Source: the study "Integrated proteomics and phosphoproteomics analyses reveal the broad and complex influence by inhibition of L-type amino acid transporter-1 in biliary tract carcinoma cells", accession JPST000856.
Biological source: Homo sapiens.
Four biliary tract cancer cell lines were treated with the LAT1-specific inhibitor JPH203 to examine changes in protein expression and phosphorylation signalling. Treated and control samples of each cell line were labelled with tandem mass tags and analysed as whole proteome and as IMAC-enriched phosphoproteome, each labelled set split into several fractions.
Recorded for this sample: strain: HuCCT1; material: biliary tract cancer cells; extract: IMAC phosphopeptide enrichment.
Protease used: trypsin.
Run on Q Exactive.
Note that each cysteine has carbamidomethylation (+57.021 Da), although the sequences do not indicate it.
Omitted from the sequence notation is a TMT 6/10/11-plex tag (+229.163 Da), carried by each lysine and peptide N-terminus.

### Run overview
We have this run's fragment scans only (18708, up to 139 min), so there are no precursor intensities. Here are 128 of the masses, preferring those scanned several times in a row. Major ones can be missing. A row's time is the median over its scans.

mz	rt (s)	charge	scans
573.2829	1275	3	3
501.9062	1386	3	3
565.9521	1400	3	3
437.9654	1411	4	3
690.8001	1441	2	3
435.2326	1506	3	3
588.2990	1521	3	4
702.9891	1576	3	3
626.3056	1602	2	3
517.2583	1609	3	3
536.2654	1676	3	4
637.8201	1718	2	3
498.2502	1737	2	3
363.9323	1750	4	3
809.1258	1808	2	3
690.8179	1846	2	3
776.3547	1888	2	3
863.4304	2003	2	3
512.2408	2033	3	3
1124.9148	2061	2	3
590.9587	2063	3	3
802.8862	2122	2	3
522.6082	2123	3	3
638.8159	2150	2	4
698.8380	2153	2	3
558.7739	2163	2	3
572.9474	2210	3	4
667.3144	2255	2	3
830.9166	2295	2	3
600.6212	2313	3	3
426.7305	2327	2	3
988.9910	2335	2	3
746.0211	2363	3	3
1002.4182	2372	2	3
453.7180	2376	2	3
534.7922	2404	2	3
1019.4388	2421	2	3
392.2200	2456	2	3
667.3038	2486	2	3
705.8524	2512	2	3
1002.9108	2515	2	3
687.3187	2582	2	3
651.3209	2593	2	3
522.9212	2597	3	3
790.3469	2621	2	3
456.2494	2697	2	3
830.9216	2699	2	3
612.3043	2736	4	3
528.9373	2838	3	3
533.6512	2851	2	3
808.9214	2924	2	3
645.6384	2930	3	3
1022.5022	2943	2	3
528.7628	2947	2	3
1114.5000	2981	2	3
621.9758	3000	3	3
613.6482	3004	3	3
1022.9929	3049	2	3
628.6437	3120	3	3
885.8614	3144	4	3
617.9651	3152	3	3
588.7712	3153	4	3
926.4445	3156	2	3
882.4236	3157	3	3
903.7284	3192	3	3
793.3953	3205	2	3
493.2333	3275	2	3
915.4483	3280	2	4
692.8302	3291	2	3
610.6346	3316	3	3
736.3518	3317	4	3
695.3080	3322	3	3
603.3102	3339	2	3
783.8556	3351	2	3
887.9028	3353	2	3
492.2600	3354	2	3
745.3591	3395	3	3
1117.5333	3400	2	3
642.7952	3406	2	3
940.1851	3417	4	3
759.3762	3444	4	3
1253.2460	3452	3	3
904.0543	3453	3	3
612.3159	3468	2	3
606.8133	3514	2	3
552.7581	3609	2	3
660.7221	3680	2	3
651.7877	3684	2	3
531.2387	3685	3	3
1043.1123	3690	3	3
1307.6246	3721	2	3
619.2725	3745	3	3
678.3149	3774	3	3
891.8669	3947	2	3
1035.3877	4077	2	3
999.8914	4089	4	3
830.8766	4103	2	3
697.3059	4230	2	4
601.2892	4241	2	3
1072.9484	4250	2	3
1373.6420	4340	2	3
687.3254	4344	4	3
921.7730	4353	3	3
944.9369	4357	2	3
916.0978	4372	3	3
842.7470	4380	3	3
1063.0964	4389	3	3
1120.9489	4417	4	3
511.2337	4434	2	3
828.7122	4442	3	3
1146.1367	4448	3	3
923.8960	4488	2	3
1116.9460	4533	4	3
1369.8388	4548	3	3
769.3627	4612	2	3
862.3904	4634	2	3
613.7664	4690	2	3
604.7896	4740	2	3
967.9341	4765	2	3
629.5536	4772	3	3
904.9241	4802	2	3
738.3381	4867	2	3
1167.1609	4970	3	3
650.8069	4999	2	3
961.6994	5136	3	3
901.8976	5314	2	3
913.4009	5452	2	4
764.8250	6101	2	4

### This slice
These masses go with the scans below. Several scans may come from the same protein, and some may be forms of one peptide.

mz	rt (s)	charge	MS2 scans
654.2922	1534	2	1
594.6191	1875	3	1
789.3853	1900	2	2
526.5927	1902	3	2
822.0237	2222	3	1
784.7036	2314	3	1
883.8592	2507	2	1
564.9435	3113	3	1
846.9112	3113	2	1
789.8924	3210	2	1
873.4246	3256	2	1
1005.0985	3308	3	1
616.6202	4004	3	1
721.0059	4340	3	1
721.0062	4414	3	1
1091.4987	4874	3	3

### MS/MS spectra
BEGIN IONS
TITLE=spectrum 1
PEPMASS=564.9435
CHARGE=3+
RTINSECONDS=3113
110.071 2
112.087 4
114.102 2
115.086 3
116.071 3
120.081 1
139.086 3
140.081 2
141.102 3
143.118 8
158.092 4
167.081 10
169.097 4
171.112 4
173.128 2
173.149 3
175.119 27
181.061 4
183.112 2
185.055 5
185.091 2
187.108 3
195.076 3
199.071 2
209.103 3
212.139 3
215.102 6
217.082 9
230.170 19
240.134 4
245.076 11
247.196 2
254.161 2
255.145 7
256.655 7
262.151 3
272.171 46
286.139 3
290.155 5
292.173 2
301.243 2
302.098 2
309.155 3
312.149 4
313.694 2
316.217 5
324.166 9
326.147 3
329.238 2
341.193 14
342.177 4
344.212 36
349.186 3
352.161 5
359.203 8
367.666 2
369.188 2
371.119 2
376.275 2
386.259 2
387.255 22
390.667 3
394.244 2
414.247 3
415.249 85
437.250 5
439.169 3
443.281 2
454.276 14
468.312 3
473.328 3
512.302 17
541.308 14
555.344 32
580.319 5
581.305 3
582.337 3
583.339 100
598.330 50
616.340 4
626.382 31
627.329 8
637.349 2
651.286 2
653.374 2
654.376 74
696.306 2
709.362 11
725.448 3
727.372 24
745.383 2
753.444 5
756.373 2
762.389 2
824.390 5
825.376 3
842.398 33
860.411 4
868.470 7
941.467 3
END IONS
Fragment assignments:
mz,ion
175.119,y1
272.171,y2
439.169,y3
696.306,y6
344.212,b1
415.249,b2
512.302,b3
583.339,b4
654.376,b5
753.444,b6
868.470,b7
158.092,y1-NH3
254.161,y2-H2O
255.145,y2-NH3
341.193,y3-H3PO4
454.276,y4-H3PO4
541.308,y5-H3PO4
598.330,y6-H3PO4
727.372,y7-H3PO4
842.398,y8-H3PO4
941.467,y9-H3PO4
637.349,b5-NH3
316.217,a1
387.255,a2
555.344,a4
626.382,a5
725.448,a6
141.102,AP-CO internal
143.118,AV-CO internal
169.097,AP internal
171.112,AV internal
187.108,VD-CO internal
215.102,VD internal
217.082,DE-CO internal
240.134,APA internal
245.076,DE internal
286.139,AVD internal
302.098,DEG internal
112.087,immonium R-NH3
230.170,cleaved tag
Call: NAPAAVDEGSIS[+79.9663]PR
Certainty: 95%

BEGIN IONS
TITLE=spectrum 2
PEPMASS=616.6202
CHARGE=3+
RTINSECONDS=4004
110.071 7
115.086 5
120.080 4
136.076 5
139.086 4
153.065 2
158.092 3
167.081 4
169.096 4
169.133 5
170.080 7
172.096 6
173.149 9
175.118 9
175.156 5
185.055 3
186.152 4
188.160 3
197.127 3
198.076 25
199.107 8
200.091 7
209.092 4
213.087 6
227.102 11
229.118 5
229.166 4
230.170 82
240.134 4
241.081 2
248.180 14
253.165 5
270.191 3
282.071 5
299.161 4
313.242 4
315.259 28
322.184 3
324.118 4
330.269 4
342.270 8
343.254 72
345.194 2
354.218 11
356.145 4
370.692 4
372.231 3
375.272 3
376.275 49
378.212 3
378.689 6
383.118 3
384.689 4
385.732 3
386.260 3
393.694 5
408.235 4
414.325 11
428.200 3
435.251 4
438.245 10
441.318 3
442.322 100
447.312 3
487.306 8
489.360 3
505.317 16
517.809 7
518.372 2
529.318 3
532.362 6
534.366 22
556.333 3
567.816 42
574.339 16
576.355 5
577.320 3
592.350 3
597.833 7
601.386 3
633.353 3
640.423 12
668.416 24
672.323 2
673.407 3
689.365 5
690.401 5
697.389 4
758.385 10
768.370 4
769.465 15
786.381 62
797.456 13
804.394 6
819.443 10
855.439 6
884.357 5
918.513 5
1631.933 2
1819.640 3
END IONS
Fragment assignments:
mz,ion
376.275,y1
505.317,y2
253.165,y2++
343.254,b1
442.322,b2
668.416,b4
797.456,b5
487.306,y2-H2O
574.339,y3-H3PO4
689.365,y4-H3PO4
315.259,a1
414.325,a2
640.423,a4
769.465,a5
356.145,PEE internal
230.170,cleaved tag
Call: IVPEEPS[+79.9663]DS[+79.9663]EK
Certainty: 99%

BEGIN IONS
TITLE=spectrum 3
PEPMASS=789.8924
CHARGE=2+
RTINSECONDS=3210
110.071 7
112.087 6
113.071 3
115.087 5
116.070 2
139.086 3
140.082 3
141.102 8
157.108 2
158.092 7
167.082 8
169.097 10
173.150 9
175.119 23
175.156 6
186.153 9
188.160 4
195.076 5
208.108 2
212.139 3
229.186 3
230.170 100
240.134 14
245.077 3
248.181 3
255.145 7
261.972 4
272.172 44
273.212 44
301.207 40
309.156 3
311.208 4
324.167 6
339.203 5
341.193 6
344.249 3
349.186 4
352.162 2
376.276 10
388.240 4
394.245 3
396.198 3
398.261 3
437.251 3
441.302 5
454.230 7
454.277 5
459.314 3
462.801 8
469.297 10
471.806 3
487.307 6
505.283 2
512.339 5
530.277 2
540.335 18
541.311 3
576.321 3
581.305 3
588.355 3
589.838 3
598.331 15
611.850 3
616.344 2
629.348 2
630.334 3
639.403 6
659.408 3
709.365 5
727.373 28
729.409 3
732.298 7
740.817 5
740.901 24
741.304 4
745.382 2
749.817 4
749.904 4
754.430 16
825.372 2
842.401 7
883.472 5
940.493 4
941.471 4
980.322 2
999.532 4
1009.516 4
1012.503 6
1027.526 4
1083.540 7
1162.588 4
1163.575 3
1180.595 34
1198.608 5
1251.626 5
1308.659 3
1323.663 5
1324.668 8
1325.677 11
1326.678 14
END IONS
Compared with scan 1, the neutral mass is about 114.04 Da lighter. Shared peaks include scan 1's y1 and y2. Shifted by that mass: that scan's b2 to 301.207 (b1 here), b3 to 398.261 (b2 here), b4 to 469.297 (b3 here), b5 to 540.335 (b4 here), b6 to 639.403 (b5 here).
Fragment assignments:
mz,ion
175.119,y1
272.172,y2
301.207,b1
398.261,b2
469.297,b3
540.335,b4
639.403,b5
754.430,b6
883.472,b7
940.493,b8
1027.526,b9
157.108,y1-H2O
158.092,y1-NH3
255.145,y2-NH3
341.193,y3-H3PO4
454.277,y4-H3PO4
541.311,y5-H3PO4
598.331,y6-H3PO4
727.373,y7-H3PO4
842.401,y8-H3PO4
941.471,y9-H3PO4
1012.503,y10-H3PO4
1083.540,y11-H3PO4
1180.595,y12-H3PO4
1009.516,b9-H2O
273.212,a1
441.302,a3
512.339,a4
999.532,a9
740.901,parent-H3PO4++
141.102,PA-CO internal
169.097,PA internal
240.134,PAA internal
245.077,DE internal
339.203,PAAV internal
454.230,PAAVD internal
112.087,immonium R-NH3
230.170,cleaved tag
Call: APAAVDEGSIS[+79.9663]PR
Certainty: 99%

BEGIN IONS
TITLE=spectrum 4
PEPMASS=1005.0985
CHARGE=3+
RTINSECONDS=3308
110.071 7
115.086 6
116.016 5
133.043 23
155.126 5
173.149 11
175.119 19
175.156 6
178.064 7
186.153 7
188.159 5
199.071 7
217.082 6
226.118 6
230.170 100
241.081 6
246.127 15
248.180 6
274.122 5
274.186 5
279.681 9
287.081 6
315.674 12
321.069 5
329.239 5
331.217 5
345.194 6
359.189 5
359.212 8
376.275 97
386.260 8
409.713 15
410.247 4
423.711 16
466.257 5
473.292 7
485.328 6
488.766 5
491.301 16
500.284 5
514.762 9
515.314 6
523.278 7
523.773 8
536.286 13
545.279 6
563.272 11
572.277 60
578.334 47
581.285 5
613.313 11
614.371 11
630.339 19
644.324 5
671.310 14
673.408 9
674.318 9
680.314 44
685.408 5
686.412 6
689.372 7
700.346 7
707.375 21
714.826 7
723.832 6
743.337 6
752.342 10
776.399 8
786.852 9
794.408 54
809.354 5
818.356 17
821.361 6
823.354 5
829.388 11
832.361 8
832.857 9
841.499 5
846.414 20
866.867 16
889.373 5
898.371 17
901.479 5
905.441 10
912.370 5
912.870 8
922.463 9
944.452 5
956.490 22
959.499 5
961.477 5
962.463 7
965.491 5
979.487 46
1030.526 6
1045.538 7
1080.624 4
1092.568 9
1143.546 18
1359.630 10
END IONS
Fragment assignments:
mz,ion
376.275,y1
491.301,y2
578.334,y3
707.375,y4
794.408,y5
922.463,y6
979.487,y7
1092.568,y8
359.212,b1
515.314,b2
630.339,b3
315.674,b3++
359.189,b4++
846.414,b5
423.711,b5++
959.499,b6
473.292,y2-H2O
689.372,y4-H2O
776.399,y5-H2O
905.441,y6-NH3
961.477,y7-H2O
962.463,y7-NH3
613.313,b3-NH3
700.346,b4-NH3
829.388,b5-NH3
514.762,b7-H3PO4++
1143.546,b8-H3PO4
572.277,b8-H3PO4++
1359.630,b10-H3PO4
680.314,b10-H3PO4++
723.832,b11-H3PO4++
752.342,b12-H3PO4++
832.361,b13-H3PO4++
912.370,b14-H3PO4++
331.217,a1
199.071,SE-H2O internal
217.082,SE internal
246.127,CL-CO internal
274.122,CL internal
321.069,CC internal
133.043,immonium C(cam)
230.170,cleaved tag
832.857,b13-H3PO4++ isotope
912.870,b14-H3PO4++ isotope
Call: ERDSELS[+79.9663]DTDSGCCLGQSESDK
Certainty: 95%

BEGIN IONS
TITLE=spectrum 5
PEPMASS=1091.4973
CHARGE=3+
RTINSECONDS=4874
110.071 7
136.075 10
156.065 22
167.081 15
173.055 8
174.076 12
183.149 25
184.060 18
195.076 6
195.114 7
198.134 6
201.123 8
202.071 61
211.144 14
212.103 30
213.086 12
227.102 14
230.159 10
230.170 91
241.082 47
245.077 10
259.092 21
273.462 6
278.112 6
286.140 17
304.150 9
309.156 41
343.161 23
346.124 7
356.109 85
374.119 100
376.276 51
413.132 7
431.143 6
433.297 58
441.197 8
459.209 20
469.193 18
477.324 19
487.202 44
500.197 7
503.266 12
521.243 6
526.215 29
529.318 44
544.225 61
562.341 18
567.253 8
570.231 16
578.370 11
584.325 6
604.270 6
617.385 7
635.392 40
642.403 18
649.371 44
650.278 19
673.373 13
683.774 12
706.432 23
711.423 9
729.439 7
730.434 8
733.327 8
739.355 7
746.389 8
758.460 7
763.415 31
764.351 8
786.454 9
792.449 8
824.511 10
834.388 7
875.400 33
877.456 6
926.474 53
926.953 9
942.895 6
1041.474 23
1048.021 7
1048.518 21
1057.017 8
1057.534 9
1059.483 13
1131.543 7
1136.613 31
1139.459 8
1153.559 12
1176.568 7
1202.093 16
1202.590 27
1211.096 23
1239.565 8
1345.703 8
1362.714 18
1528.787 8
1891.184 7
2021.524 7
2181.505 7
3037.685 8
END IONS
Fragment assignments: no ion series assigned
Call: unknown

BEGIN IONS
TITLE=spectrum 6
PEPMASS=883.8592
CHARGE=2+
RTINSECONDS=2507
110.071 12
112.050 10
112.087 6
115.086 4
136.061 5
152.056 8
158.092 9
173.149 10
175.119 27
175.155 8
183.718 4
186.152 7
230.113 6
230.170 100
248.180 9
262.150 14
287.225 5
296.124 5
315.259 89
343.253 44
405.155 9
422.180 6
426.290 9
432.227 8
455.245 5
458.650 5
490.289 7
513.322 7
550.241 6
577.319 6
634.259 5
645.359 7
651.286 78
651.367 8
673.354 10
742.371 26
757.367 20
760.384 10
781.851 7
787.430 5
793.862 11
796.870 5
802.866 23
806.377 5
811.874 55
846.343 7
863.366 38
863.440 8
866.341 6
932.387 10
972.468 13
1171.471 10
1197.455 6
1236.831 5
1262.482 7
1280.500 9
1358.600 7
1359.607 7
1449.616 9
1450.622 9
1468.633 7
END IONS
Fragment assignments:
mz,ion
175.119,y1
262.150,y2
422.180,y3
550.241,y4
651.286,y5
863.366,y7
343.253,b1
490.289,b2
577.319,b3
158.092,y1-NH3
405.155,y3-NH3
634.259,y5-NH3
846.343,y7-NH3
932.387,y8-H3PO4
426.290,b2-CH4SO
513.322,b3-CH4SO
673.354,b4-CH4SO
806.377,b5-H3PO4
315.259,a1
230.113,TQ internal
112.087,immonium R-NH3
230.170,cleaved tag
Call: IM[+15.9949]SCS[+79.9663]PDTQCSR
Certainty: 99%

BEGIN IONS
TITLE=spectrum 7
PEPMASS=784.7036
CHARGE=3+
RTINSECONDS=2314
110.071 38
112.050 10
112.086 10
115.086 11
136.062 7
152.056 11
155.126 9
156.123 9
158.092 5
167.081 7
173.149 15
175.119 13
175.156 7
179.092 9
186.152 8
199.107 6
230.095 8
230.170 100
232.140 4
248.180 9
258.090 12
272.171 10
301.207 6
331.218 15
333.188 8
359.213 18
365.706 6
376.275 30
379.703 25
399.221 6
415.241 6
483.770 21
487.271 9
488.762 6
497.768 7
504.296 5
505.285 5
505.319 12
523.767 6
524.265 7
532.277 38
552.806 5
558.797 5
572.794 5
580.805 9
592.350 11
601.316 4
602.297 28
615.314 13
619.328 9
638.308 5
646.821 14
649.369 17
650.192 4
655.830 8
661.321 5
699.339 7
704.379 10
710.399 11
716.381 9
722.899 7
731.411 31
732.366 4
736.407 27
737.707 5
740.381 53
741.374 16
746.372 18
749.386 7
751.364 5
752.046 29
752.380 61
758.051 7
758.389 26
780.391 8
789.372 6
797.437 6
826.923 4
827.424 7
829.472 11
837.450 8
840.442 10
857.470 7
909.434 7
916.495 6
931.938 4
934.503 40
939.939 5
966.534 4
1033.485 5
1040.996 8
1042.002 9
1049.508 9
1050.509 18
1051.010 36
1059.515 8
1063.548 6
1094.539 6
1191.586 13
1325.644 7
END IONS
Fragment assignments:
mz,ion
376.275,y1
505.319,y2
592.350,y3
649.369,y4
736.407,y5
837.450,y6
934.503,y7
1094.539,y8
1191.586,y9
359.213,b1
487.271,b2
602.297,b3
379.703,b4++
857.470,b5
497.768,b6++
916.495,y7-H2O
699.339,y11-H3PO4++
826.923,y13-H3PO4++
740.381,b4-H2O
741.374,b4-NH3
840.442,b5-NH3
488.762,b6-H2O++
1063.548,b7-H3PO4
532.277,b7-H3PO4++
580.805,b8-H3PO4++
939.939,b15-H3PO4++
331.218,a1
829.472,a5
752.046,parent-H3PO4+++
199.107,PT internal
230.095,PC-CO internal
258.090,PC internal
110.071,immonium H
112.086,immonium R-NH3
230.170,cleaved tag
752.380,parent-H3PO4+++ isotope
827.424,y13-H3PO4++ isotope
Call: EQDRVHS[+79.9663]PCPTSGSEK
Certainty: 99%

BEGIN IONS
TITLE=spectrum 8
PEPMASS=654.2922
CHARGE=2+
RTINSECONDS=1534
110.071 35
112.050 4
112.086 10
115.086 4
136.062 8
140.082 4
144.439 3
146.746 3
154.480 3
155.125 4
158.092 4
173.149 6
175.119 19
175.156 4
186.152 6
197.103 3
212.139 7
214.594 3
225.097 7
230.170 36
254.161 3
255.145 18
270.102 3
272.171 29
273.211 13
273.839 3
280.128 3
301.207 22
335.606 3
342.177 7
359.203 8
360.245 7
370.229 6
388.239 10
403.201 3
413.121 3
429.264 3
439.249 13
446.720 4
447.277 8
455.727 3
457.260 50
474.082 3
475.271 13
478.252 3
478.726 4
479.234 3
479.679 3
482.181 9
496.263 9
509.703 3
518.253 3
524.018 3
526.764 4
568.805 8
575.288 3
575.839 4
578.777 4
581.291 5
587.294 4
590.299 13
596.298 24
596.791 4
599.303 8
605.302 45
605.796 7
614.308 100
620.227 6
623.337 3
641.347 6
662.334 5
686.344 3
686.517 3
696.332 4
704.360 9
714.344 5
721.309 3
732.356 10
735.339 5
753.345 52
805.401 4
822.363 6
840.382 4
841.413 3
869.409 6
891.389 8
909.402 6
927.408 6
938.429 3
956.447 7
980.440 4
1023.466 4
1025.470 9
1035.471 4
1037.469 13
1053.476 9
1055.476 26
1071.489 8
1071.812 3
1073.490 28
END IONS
Fragment assignments:
mz,ion
175.119,y1
272.171,y2
359.203,y3
496.263,y4
753.345,y6
301.207,b1
388.239,b2
158.092,y1-NH3
254.161,y2-H2O
255.145,y2-NH3
342.177,y3-NH3
478.252,y4-H2O
479.234,y4-NH3
735.339,y6-H2O
822.363,y7-H3PO4
909.402,y8-H3PO4
370.229,b2-H2O
457.260,b3-H3PO4
714.344,b5-H3PO4
938.429,b7-H3PO4
509.703,b7-H2O++
273.211,a1
360.245,a2
605.302,parent-H3PO4++
482.181,PCHS internal
110.071,immonium H
112.086,immonium R-NH3
230.170,cleaved tag
Call: ASS[+79.9663]PCHSPR
Certainty: 98%

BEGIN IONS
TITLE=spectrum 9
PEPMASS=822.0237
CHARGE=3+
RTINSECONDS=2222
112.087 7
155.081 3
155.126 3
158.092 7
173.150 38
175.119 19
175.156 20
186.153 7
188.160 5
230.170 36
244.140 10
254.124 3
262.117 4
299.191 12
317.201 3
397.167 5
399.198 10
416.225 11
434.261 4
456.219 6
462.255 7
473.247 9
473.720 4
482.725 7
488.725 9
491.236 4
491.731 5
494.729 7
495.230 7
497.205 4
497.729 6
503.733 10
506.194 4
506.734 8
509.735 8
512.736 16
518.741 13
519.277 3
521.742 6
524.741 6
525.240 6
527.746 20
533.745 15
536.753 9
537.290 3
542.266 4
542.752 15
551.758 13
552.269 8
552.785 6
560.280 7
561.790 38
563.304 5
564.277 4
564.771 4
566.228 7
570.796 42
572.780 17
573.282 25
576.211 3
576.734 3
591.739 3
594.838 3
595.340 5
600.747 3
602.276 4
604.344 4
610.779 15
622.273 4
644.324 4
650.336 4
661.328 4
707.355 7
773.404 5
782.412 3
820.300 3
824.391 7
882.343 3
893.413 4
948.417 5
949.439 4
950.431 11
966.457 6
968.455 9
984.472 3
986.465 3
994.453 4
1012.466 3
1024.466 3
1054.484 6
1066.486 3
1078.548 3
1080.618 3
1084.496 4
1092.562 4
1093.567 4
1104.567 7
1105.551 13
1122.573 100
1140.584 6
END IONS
Fragment assignments: no ion series assigned
Call: unknown

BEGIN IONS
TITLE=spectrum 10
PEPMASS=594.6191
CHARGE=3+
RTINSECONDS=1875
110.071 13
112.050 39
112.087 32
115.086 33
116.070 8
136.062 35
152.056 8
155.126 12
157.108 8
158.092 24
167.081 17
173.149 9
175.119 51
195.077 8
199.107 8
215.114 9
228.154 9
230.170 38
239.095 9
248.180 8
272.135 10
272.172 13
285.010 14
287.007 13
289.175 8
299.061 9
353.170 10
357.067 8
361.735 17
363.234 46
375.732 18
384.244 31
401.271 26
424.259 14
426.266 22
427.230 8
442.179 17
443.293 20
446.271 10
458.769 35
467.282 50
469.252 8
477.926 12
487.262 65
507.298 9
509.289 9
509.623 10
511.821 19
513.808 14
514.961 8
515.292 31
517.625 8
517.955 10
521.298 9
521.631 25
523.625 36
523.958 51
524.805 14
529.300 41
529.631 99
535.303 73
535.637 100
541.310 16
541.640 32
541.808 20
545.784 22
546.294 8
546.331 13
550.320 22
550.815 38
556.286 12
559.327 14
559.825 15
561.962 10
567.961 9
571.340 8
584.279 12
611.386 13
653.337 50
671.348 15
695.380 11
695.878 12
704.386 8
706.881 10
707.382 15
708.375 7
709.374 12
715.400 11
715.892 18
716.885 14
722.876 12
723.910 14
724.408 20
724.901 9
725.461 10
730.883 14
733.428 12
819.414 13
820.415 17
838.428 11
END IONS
Fragment assignments:
mz,ion
175.119,y1
487.262,y5
443.293,b2
611.386,b4
384.244,b5++
157.108,y1-H2O
158.092,y1-NH3
215.114,y2-NH3
272.135,y3-NH3
469.252,y5-H2O
556.286,y6-H3PO4
653.337,y7-H3PO4
426.266,b2-NH3
375.732,b5-NH3++
424.259,b6-NH3++
467.282,b7-H3PO4++
561.962,parent-H3PO4+++
112.087,immonium R-NH3
230.170,cleaved tag
Call: GRPARPS[+79.9663]PS[+79.9663]PTGGR
Certainty: 98%

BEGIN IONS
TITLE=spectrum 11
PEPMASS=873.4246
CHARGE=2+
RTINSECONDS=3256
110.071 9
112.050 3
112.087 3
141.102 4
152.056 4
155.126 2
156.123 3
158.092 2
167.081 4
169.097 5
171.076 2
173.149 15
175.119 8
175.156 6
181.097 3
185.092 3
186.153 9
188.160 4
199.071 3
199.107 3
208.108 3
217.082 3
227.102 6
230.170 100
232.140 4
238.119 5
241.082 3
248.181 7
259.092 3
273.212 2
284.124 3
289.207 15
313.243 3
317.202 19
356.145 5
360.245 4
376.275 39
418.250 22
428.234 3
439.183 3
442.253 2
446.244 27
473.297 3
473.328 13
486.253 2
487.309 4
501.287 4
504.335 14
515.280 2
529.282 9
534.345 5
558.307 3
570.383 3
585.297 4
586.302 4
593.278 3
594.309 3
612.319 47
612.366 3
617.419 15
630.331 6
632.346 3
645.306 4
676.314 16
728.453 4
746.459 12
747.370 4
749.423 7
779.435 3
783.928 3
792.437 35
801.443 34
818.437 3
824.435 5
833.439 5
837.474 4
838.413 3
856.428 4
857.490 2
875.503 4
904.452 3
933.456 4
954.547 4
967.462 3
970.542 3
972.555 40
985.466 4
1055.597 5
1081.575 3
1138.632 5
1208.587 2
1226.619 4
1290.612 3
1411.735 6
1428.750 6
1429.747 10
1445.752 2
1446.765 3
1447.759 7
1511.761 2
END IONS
Fragment assignments:
mz,ion
376.275,y1
504.335,y2
617.419,y3
746.459,y4
875.503,y5
972.555,y6
317.202,b1
446.244,b2
593.278,b3
487.309,y2-NH3
728.453,y4-H2O
857.490,y5-H2O
954.547,y6-H2O
1055.597,y7-H3PO4
428.234,b2-H2O
529.282,b3-CH4SO
676.314,b4-H3PO4
289.207,a1
418.250,a2
824.435,parent-H3PO4++
356.145,PEE internal
230.170,cleaved tag
Call: SEM[+15.9949]T[+79.9663]PEELQK
Certainty: 99%

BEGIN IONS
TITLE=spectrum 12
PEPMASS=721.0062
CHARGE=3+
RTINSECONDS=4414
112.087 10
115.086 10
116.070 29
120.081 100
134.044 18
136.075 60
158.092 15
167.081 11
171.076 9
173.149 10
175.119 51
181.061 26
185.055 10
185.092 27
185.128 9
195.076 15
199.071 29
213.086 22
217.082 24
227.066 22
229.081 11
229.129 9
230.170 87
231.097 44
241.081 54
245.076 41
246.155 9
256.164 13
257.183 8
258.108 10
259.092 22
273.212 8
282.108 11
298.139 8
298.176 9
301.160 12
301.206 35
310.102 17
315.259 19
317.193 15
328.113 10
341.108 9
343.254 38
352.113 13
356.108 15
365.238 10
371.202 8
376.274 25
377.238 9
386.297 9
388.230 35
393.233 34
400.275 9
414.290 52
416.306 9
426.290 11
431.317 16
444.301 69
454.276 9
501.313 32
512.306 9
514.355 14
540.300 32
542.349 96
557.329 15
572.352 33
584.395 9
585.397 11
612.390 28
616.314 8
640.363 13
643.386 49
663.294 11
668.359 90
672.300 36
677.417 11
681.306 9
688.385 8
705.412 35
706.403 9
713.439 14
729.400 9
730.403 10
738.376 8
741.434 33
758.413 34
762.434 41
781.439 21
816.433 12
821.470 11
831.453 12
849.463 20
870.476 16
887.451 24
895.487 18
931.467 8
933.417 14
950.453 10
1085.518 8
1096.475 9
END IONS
Fragment assignments:
mz,ion
175.119,y1
246.155,y2
317.193,y3
388.230,y4
501.313,y5
572.352,y6
643.386,y7
758.413,y8
887.451,y9
301.206,b1
414.290,b2
542.349,b3
705.412,b4
762.434,b5
849.463,b6
158.092,y1-NH3
229.129,y2-NH3
371.202,y4-NH3
1085.518,y11-H3PO4
688.385,b4-NH3
831.453,b6-H2O
273.212,a1
386.297,a2
514.355,a3
677.417,a4
821.470,a6
256.164,AAL internal
258.108,DAA internal
112.087,immonium R-NH3
136.075,immonium Y
230.170,cleaved tag
Call: ALQYGSES[+79.9663]EEDAALAAAR
Certainty: 98%

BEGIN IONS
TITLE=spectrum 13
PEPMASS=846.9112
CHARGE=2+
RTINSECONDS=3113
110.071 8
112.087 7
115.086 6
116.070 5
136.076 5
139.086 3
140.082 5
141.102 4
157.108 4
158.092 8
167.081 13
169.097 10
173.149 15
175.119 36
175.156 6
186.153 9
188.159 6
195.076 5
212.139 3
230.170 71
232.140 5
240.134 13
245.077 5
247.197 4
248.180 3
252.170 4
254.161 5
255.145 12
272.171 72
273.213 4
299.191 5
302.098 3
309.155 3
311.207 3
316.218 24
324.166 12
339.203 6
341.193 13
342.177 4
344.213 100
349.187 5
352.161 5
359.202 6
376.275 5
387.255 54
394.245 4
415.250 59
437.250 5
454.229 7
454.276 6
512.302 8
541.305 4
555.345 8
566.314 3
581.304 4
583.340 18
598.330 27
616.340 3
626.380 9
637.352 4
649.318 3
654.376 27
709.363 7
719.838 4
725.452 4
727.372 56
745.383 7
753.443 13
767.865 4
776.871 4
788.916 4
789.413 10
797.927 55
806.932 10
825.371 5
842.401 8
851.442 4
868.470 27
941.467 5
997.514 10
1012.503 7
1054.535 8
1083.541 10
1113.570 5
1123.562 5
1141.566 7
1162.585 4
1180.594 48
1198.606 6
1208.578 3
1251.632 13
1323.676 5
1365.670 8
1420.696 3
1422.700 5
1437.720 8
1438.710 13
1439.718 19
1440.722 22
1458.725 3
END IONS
The same neutral mass as scan 1, at another charge and at about the same time. The peaks in common include that scan's b2, b3, b4, b5, b6, b7, y1 and y2.
Fragment assignments:
mz,ion
175.119,y1
272.171,y2
344.213,b1
415.250,b2
512.302,b3
583.340,b4
654.376,b5
753.443,b6
868.470,b7
997.514,b8
1054.535,b9
1141.566,b10
157.108,y1-H2O
158.092,y1-NH3
254.161,y2-H2O
255.145,y2-NH3
341.193,y3-H3PO4
454.276,y4-H3PO4
541.305,y5-H3PO4
598.330,y6-H3PO4
727.372,y7-H3PO4
842.401,y8-H3PO4
941.467,y9-H3PO4
1012.503,y10-H3PO4
1083.541,y11-H3PO4
1180.594,y12-H3PO4
1251.632,y13-H3PO4
566.314,b4-NH3
637.352,b5-NH3
851.442,b7-NH3
1123.562,b10-H2O
1323.676,b12-H3PO4
316.218,a1
387.255,a2
555.345,a4
626.380,a5
725.452,a6
1113.570,a10
797.927,parent-H3PO4++
141.102,AP-CO internal
169.097,AP internal
240.134,APA internal
245.077,DE internal
302.098,DEG internal
339.203,PAAV internal
454.229,PAAVD internal
112.087,immonium R-NH3
230.170,cleaved tag
Call: NAPAAVDEGSIS[+79.9663]PR
Certainty: 95%

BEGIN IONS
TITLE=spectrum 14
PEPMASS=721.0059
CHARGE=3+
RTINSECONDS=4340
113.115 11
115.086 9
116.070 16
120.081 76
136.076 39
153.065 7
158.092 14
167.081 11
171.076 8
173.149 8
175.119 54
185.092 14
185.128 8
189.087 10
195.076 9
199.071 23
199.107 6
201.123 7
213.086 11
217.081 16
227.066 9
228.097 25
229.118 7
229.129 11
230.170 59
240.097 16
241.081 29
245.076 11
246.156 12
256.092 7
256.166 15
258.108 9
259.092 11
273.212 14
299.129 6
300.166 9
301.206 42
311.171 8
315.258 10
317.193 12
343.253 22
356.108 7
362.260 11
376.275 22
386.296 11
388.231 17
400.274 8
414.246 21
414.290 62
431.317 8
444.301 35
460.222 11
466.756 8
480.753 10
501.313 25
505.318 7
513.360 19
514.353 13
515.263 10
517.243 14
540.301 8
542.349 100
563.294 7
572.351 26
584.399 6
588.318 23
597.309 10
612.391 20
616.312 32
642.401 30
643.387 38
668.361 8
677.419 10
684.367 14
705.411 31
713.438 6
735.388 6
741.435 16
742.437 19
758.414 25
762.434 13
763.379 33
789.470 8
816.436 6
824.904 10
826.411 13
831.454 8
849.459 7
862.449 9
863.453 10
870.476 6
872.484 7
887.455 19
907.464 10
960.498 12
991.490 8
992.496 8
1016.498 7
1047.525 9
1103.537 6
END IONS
The same precursor as scan 12. A modification may sit on another residue here, which would move the fragments between the two sites. Shared peaks include scan 12's y2, y3, y4, y5, y6, y7, y8 and y9.
Fragment assignments:
mz,ion
175.119,y1
246.156,y2
317.193,y3
388.231,y4
501.313,y5
572.351,y6
643.387,y7
758.414,y8
887.455,y9
1016.498,y10
1103.537,y11
301.206,b1
414.290,b2
542.349,b3
705.411,b4
762.434,b5
158.092,y1-NH3
229.129,y2-NH3
300.166,y3-NH3
831.454,b6-H3PO4
960.498,b7-H3PO4
1047.525,b8-H3PO4
273.212,a1
386.296,a2
514.353,a3
677.419,a4
256.166,AAL internal
258.108,DAA internal
136.076,immonium Y
230.170,cleaved tag
Call: ALQYGS[+79.9663]ESEEDAALAAAR
Certainty: 85%
Other candidates: ALQYGSES[+79.9663]EEDAALAAAR, 15%
Localization is not certain.

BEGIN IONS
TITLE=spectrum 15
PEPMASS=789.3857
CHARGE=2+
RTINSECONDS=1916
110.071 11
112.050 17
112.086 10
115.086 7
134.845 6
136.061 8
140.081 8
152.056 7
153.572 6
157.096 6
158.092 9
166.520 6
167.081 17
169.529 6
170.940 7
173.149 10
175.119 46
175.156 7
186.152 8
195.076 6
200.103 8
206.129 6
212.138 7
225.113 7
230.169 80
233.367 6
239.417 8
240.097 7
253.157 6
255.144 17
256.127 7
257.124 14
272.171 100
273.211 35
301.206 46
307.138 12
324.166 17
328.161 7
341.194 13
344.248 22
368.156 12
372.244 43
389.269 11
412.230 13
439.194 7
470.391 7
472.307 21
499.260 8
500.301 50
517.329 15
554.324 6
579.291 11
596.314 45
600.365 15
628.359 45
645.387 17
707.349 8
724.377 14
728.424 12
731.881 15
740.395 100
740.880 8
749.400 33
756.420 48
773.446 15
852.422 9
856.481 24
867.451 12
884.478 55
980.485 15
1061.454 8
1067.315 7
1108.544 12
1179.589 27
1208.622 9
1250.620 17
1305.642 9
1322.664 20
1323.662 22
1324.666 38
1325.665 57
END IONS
Fragment assignments:
mz,ion
175.119,y1
272.171,y2
301.206,b1
372.244,b2
500.301,b3
628.359,b4
756.420,b5
884.478,b6
158.092,y1-NH3
255.144,y2-NH3
341.194,y3-H3PO4
412.230,y4-H3PO4
499.260,y5-H3PO4
596.314,y6-H3PO4
724.377,y7-H3PO4
852.422,y8-H3PO4
980.485,y9-H3PO4
1108.544,y10-H3PO4
1179.589,y11-H3PO4
867.451,b6-NH3
1208.622,b10-H3PO4
273.211,a1
344.248,a2
472.307,a3
600.365,a4
728.424,a5
856.481,a6
740.395,parent-H3PO4++
200.103,AQ internal
256.127,PSA internal
257.124,QQ internal
328.161,AQQ internal
112.086,immonium R-NH3
230.169,cleaved tag
Call: AAQQQQPSAS[+79.9663]PR
Certainty: 98%

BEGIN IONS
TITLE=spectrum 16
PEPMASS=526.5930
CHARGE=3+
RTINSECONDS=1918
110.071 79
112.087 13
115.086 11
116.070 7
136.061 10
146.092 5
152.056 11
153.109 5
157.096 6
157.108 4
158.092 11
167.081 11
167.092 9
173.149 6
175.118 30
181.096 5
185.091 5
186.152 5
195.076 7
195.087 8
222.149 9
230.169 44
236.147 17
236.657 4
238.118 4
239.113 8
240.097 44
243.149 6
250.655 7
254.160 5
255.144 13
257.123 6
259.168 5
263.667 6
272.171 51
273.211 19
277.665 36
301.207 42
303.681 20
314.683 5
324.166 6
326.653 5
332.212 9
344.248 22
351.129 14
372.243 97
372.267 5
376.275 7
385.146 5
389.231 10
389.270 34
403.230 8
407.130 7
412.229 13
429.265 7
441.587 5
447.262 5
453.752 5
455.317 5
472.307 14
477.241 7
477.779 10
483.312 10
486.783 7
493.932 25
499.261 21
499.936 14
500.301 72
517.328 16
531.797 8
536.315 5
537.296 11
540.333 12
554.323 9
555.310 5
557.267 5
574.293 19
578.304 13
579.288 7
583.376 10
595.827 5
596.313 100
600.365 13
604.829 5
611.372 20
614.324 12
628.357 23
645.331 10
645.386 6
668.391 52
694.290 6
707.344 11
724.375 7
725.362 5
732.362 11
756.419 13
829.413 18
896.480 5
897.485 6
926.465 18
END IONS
Same neutral mass as scan 15, in a different charge state and at about the same time. Shared peaks include that scan's b1, b2, b3, b4, b5, y1 and y2.
Fragment assignments:
mz,ion
175.118,y1
272.171,y2
694.290,y6
301.207,b1
372.243,b2
500.301,b3
628.357,b4
756.419,b5
157.108,y1-H2O
158.092,y1-NH3
254.160,y2-H2O
255.144,y2-NH3
412.229,y4-H3PO4
499.261,y5-H3PO4
596.313,y6-H3PO4
724.375,y7-H3PO4
273.211,a1
344.248,a2
472.307,a3
600.365,a4
493.932,parent-H3PO4+++
112.087,immonium R-NH3
230.169,cleaved tag
Call: AAQQQQPSAS[+79.9663]PR
Certainty: 98%

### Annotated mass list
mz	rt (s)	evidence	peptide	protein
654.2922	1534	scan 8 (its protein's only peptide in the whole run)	ASS[+79.9663]PCHSPR	KIF18B (rests on one peptide)
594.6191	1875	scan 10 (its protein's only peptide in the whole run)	GRPARPS[+79.9663]PS[+79.9663]PTGGR	CCDC61 (rests on one peptide)
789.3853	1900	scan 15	AAQQQQPSAS[+79.9663]PR	PBRM1
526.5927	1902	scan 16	AAQQQQPSAS[+79.9663]PR	PBRM1
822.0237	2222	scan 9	unlabelled	-
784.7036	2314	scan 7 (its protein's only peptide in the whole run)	EQDRVHS[+79.9663]PCPTSGSEK	RNPC3 (rests on one peptide)
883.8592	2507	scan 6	IM[+15.9949]SCS[+79.9663]PDTQCSR	UBE2O
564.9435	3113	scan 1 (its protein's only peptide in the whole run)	NAPAAVDEGSIS[+79.9663]PR	ERCC5 (rests on one peptide)
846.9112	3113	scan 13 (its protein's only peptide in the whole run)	NAPAAVDEGSIS[+79.9663]PR	ERCC5 (rests on one peptide)
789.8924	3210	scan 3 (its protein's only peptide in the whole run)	APAAVDEGSIS[+79.9663]PR	ERCC5 (rests on one peptide)
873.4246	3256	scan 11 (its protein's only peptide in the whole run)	SEM[+15.9949]T[+79.9663]PEELQK	SNRPD2 (rests on one peptide)
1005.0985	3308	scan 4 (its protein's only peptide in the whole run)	ERDSELS[+79.9663]DTDSGCCLGQSESDK	UHRF1 (rests on one peptide)
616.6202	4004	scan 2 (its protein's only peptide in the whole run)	IVPEEPS[+79.9663]DS[+79.9663]EK	PPP1R15B (rests on one peptide)
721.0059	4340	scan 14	ALQYGS[+79.9663]ESEEDAALAAAR (site uncertain)	PBRM1
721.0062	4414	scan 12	ALQYGSES[+79.9663]EEDAALAAAR	PBRM1
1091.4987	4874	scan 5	unlabelled	-

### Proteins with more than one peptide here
- Scans 1, 3 and 13: 2 peptides of DNA excision repair protein ERCC-5 (ERCC5, P28715). These scans cover residues 373-386 of its 1186 residues.
- Scans 12, 14, 15 and 16: 2 peptides of Protein polybromo-1 (PBRM1, Q86U86). These scans cover residues 348-365 and 1444-1455 of its 1689 residues.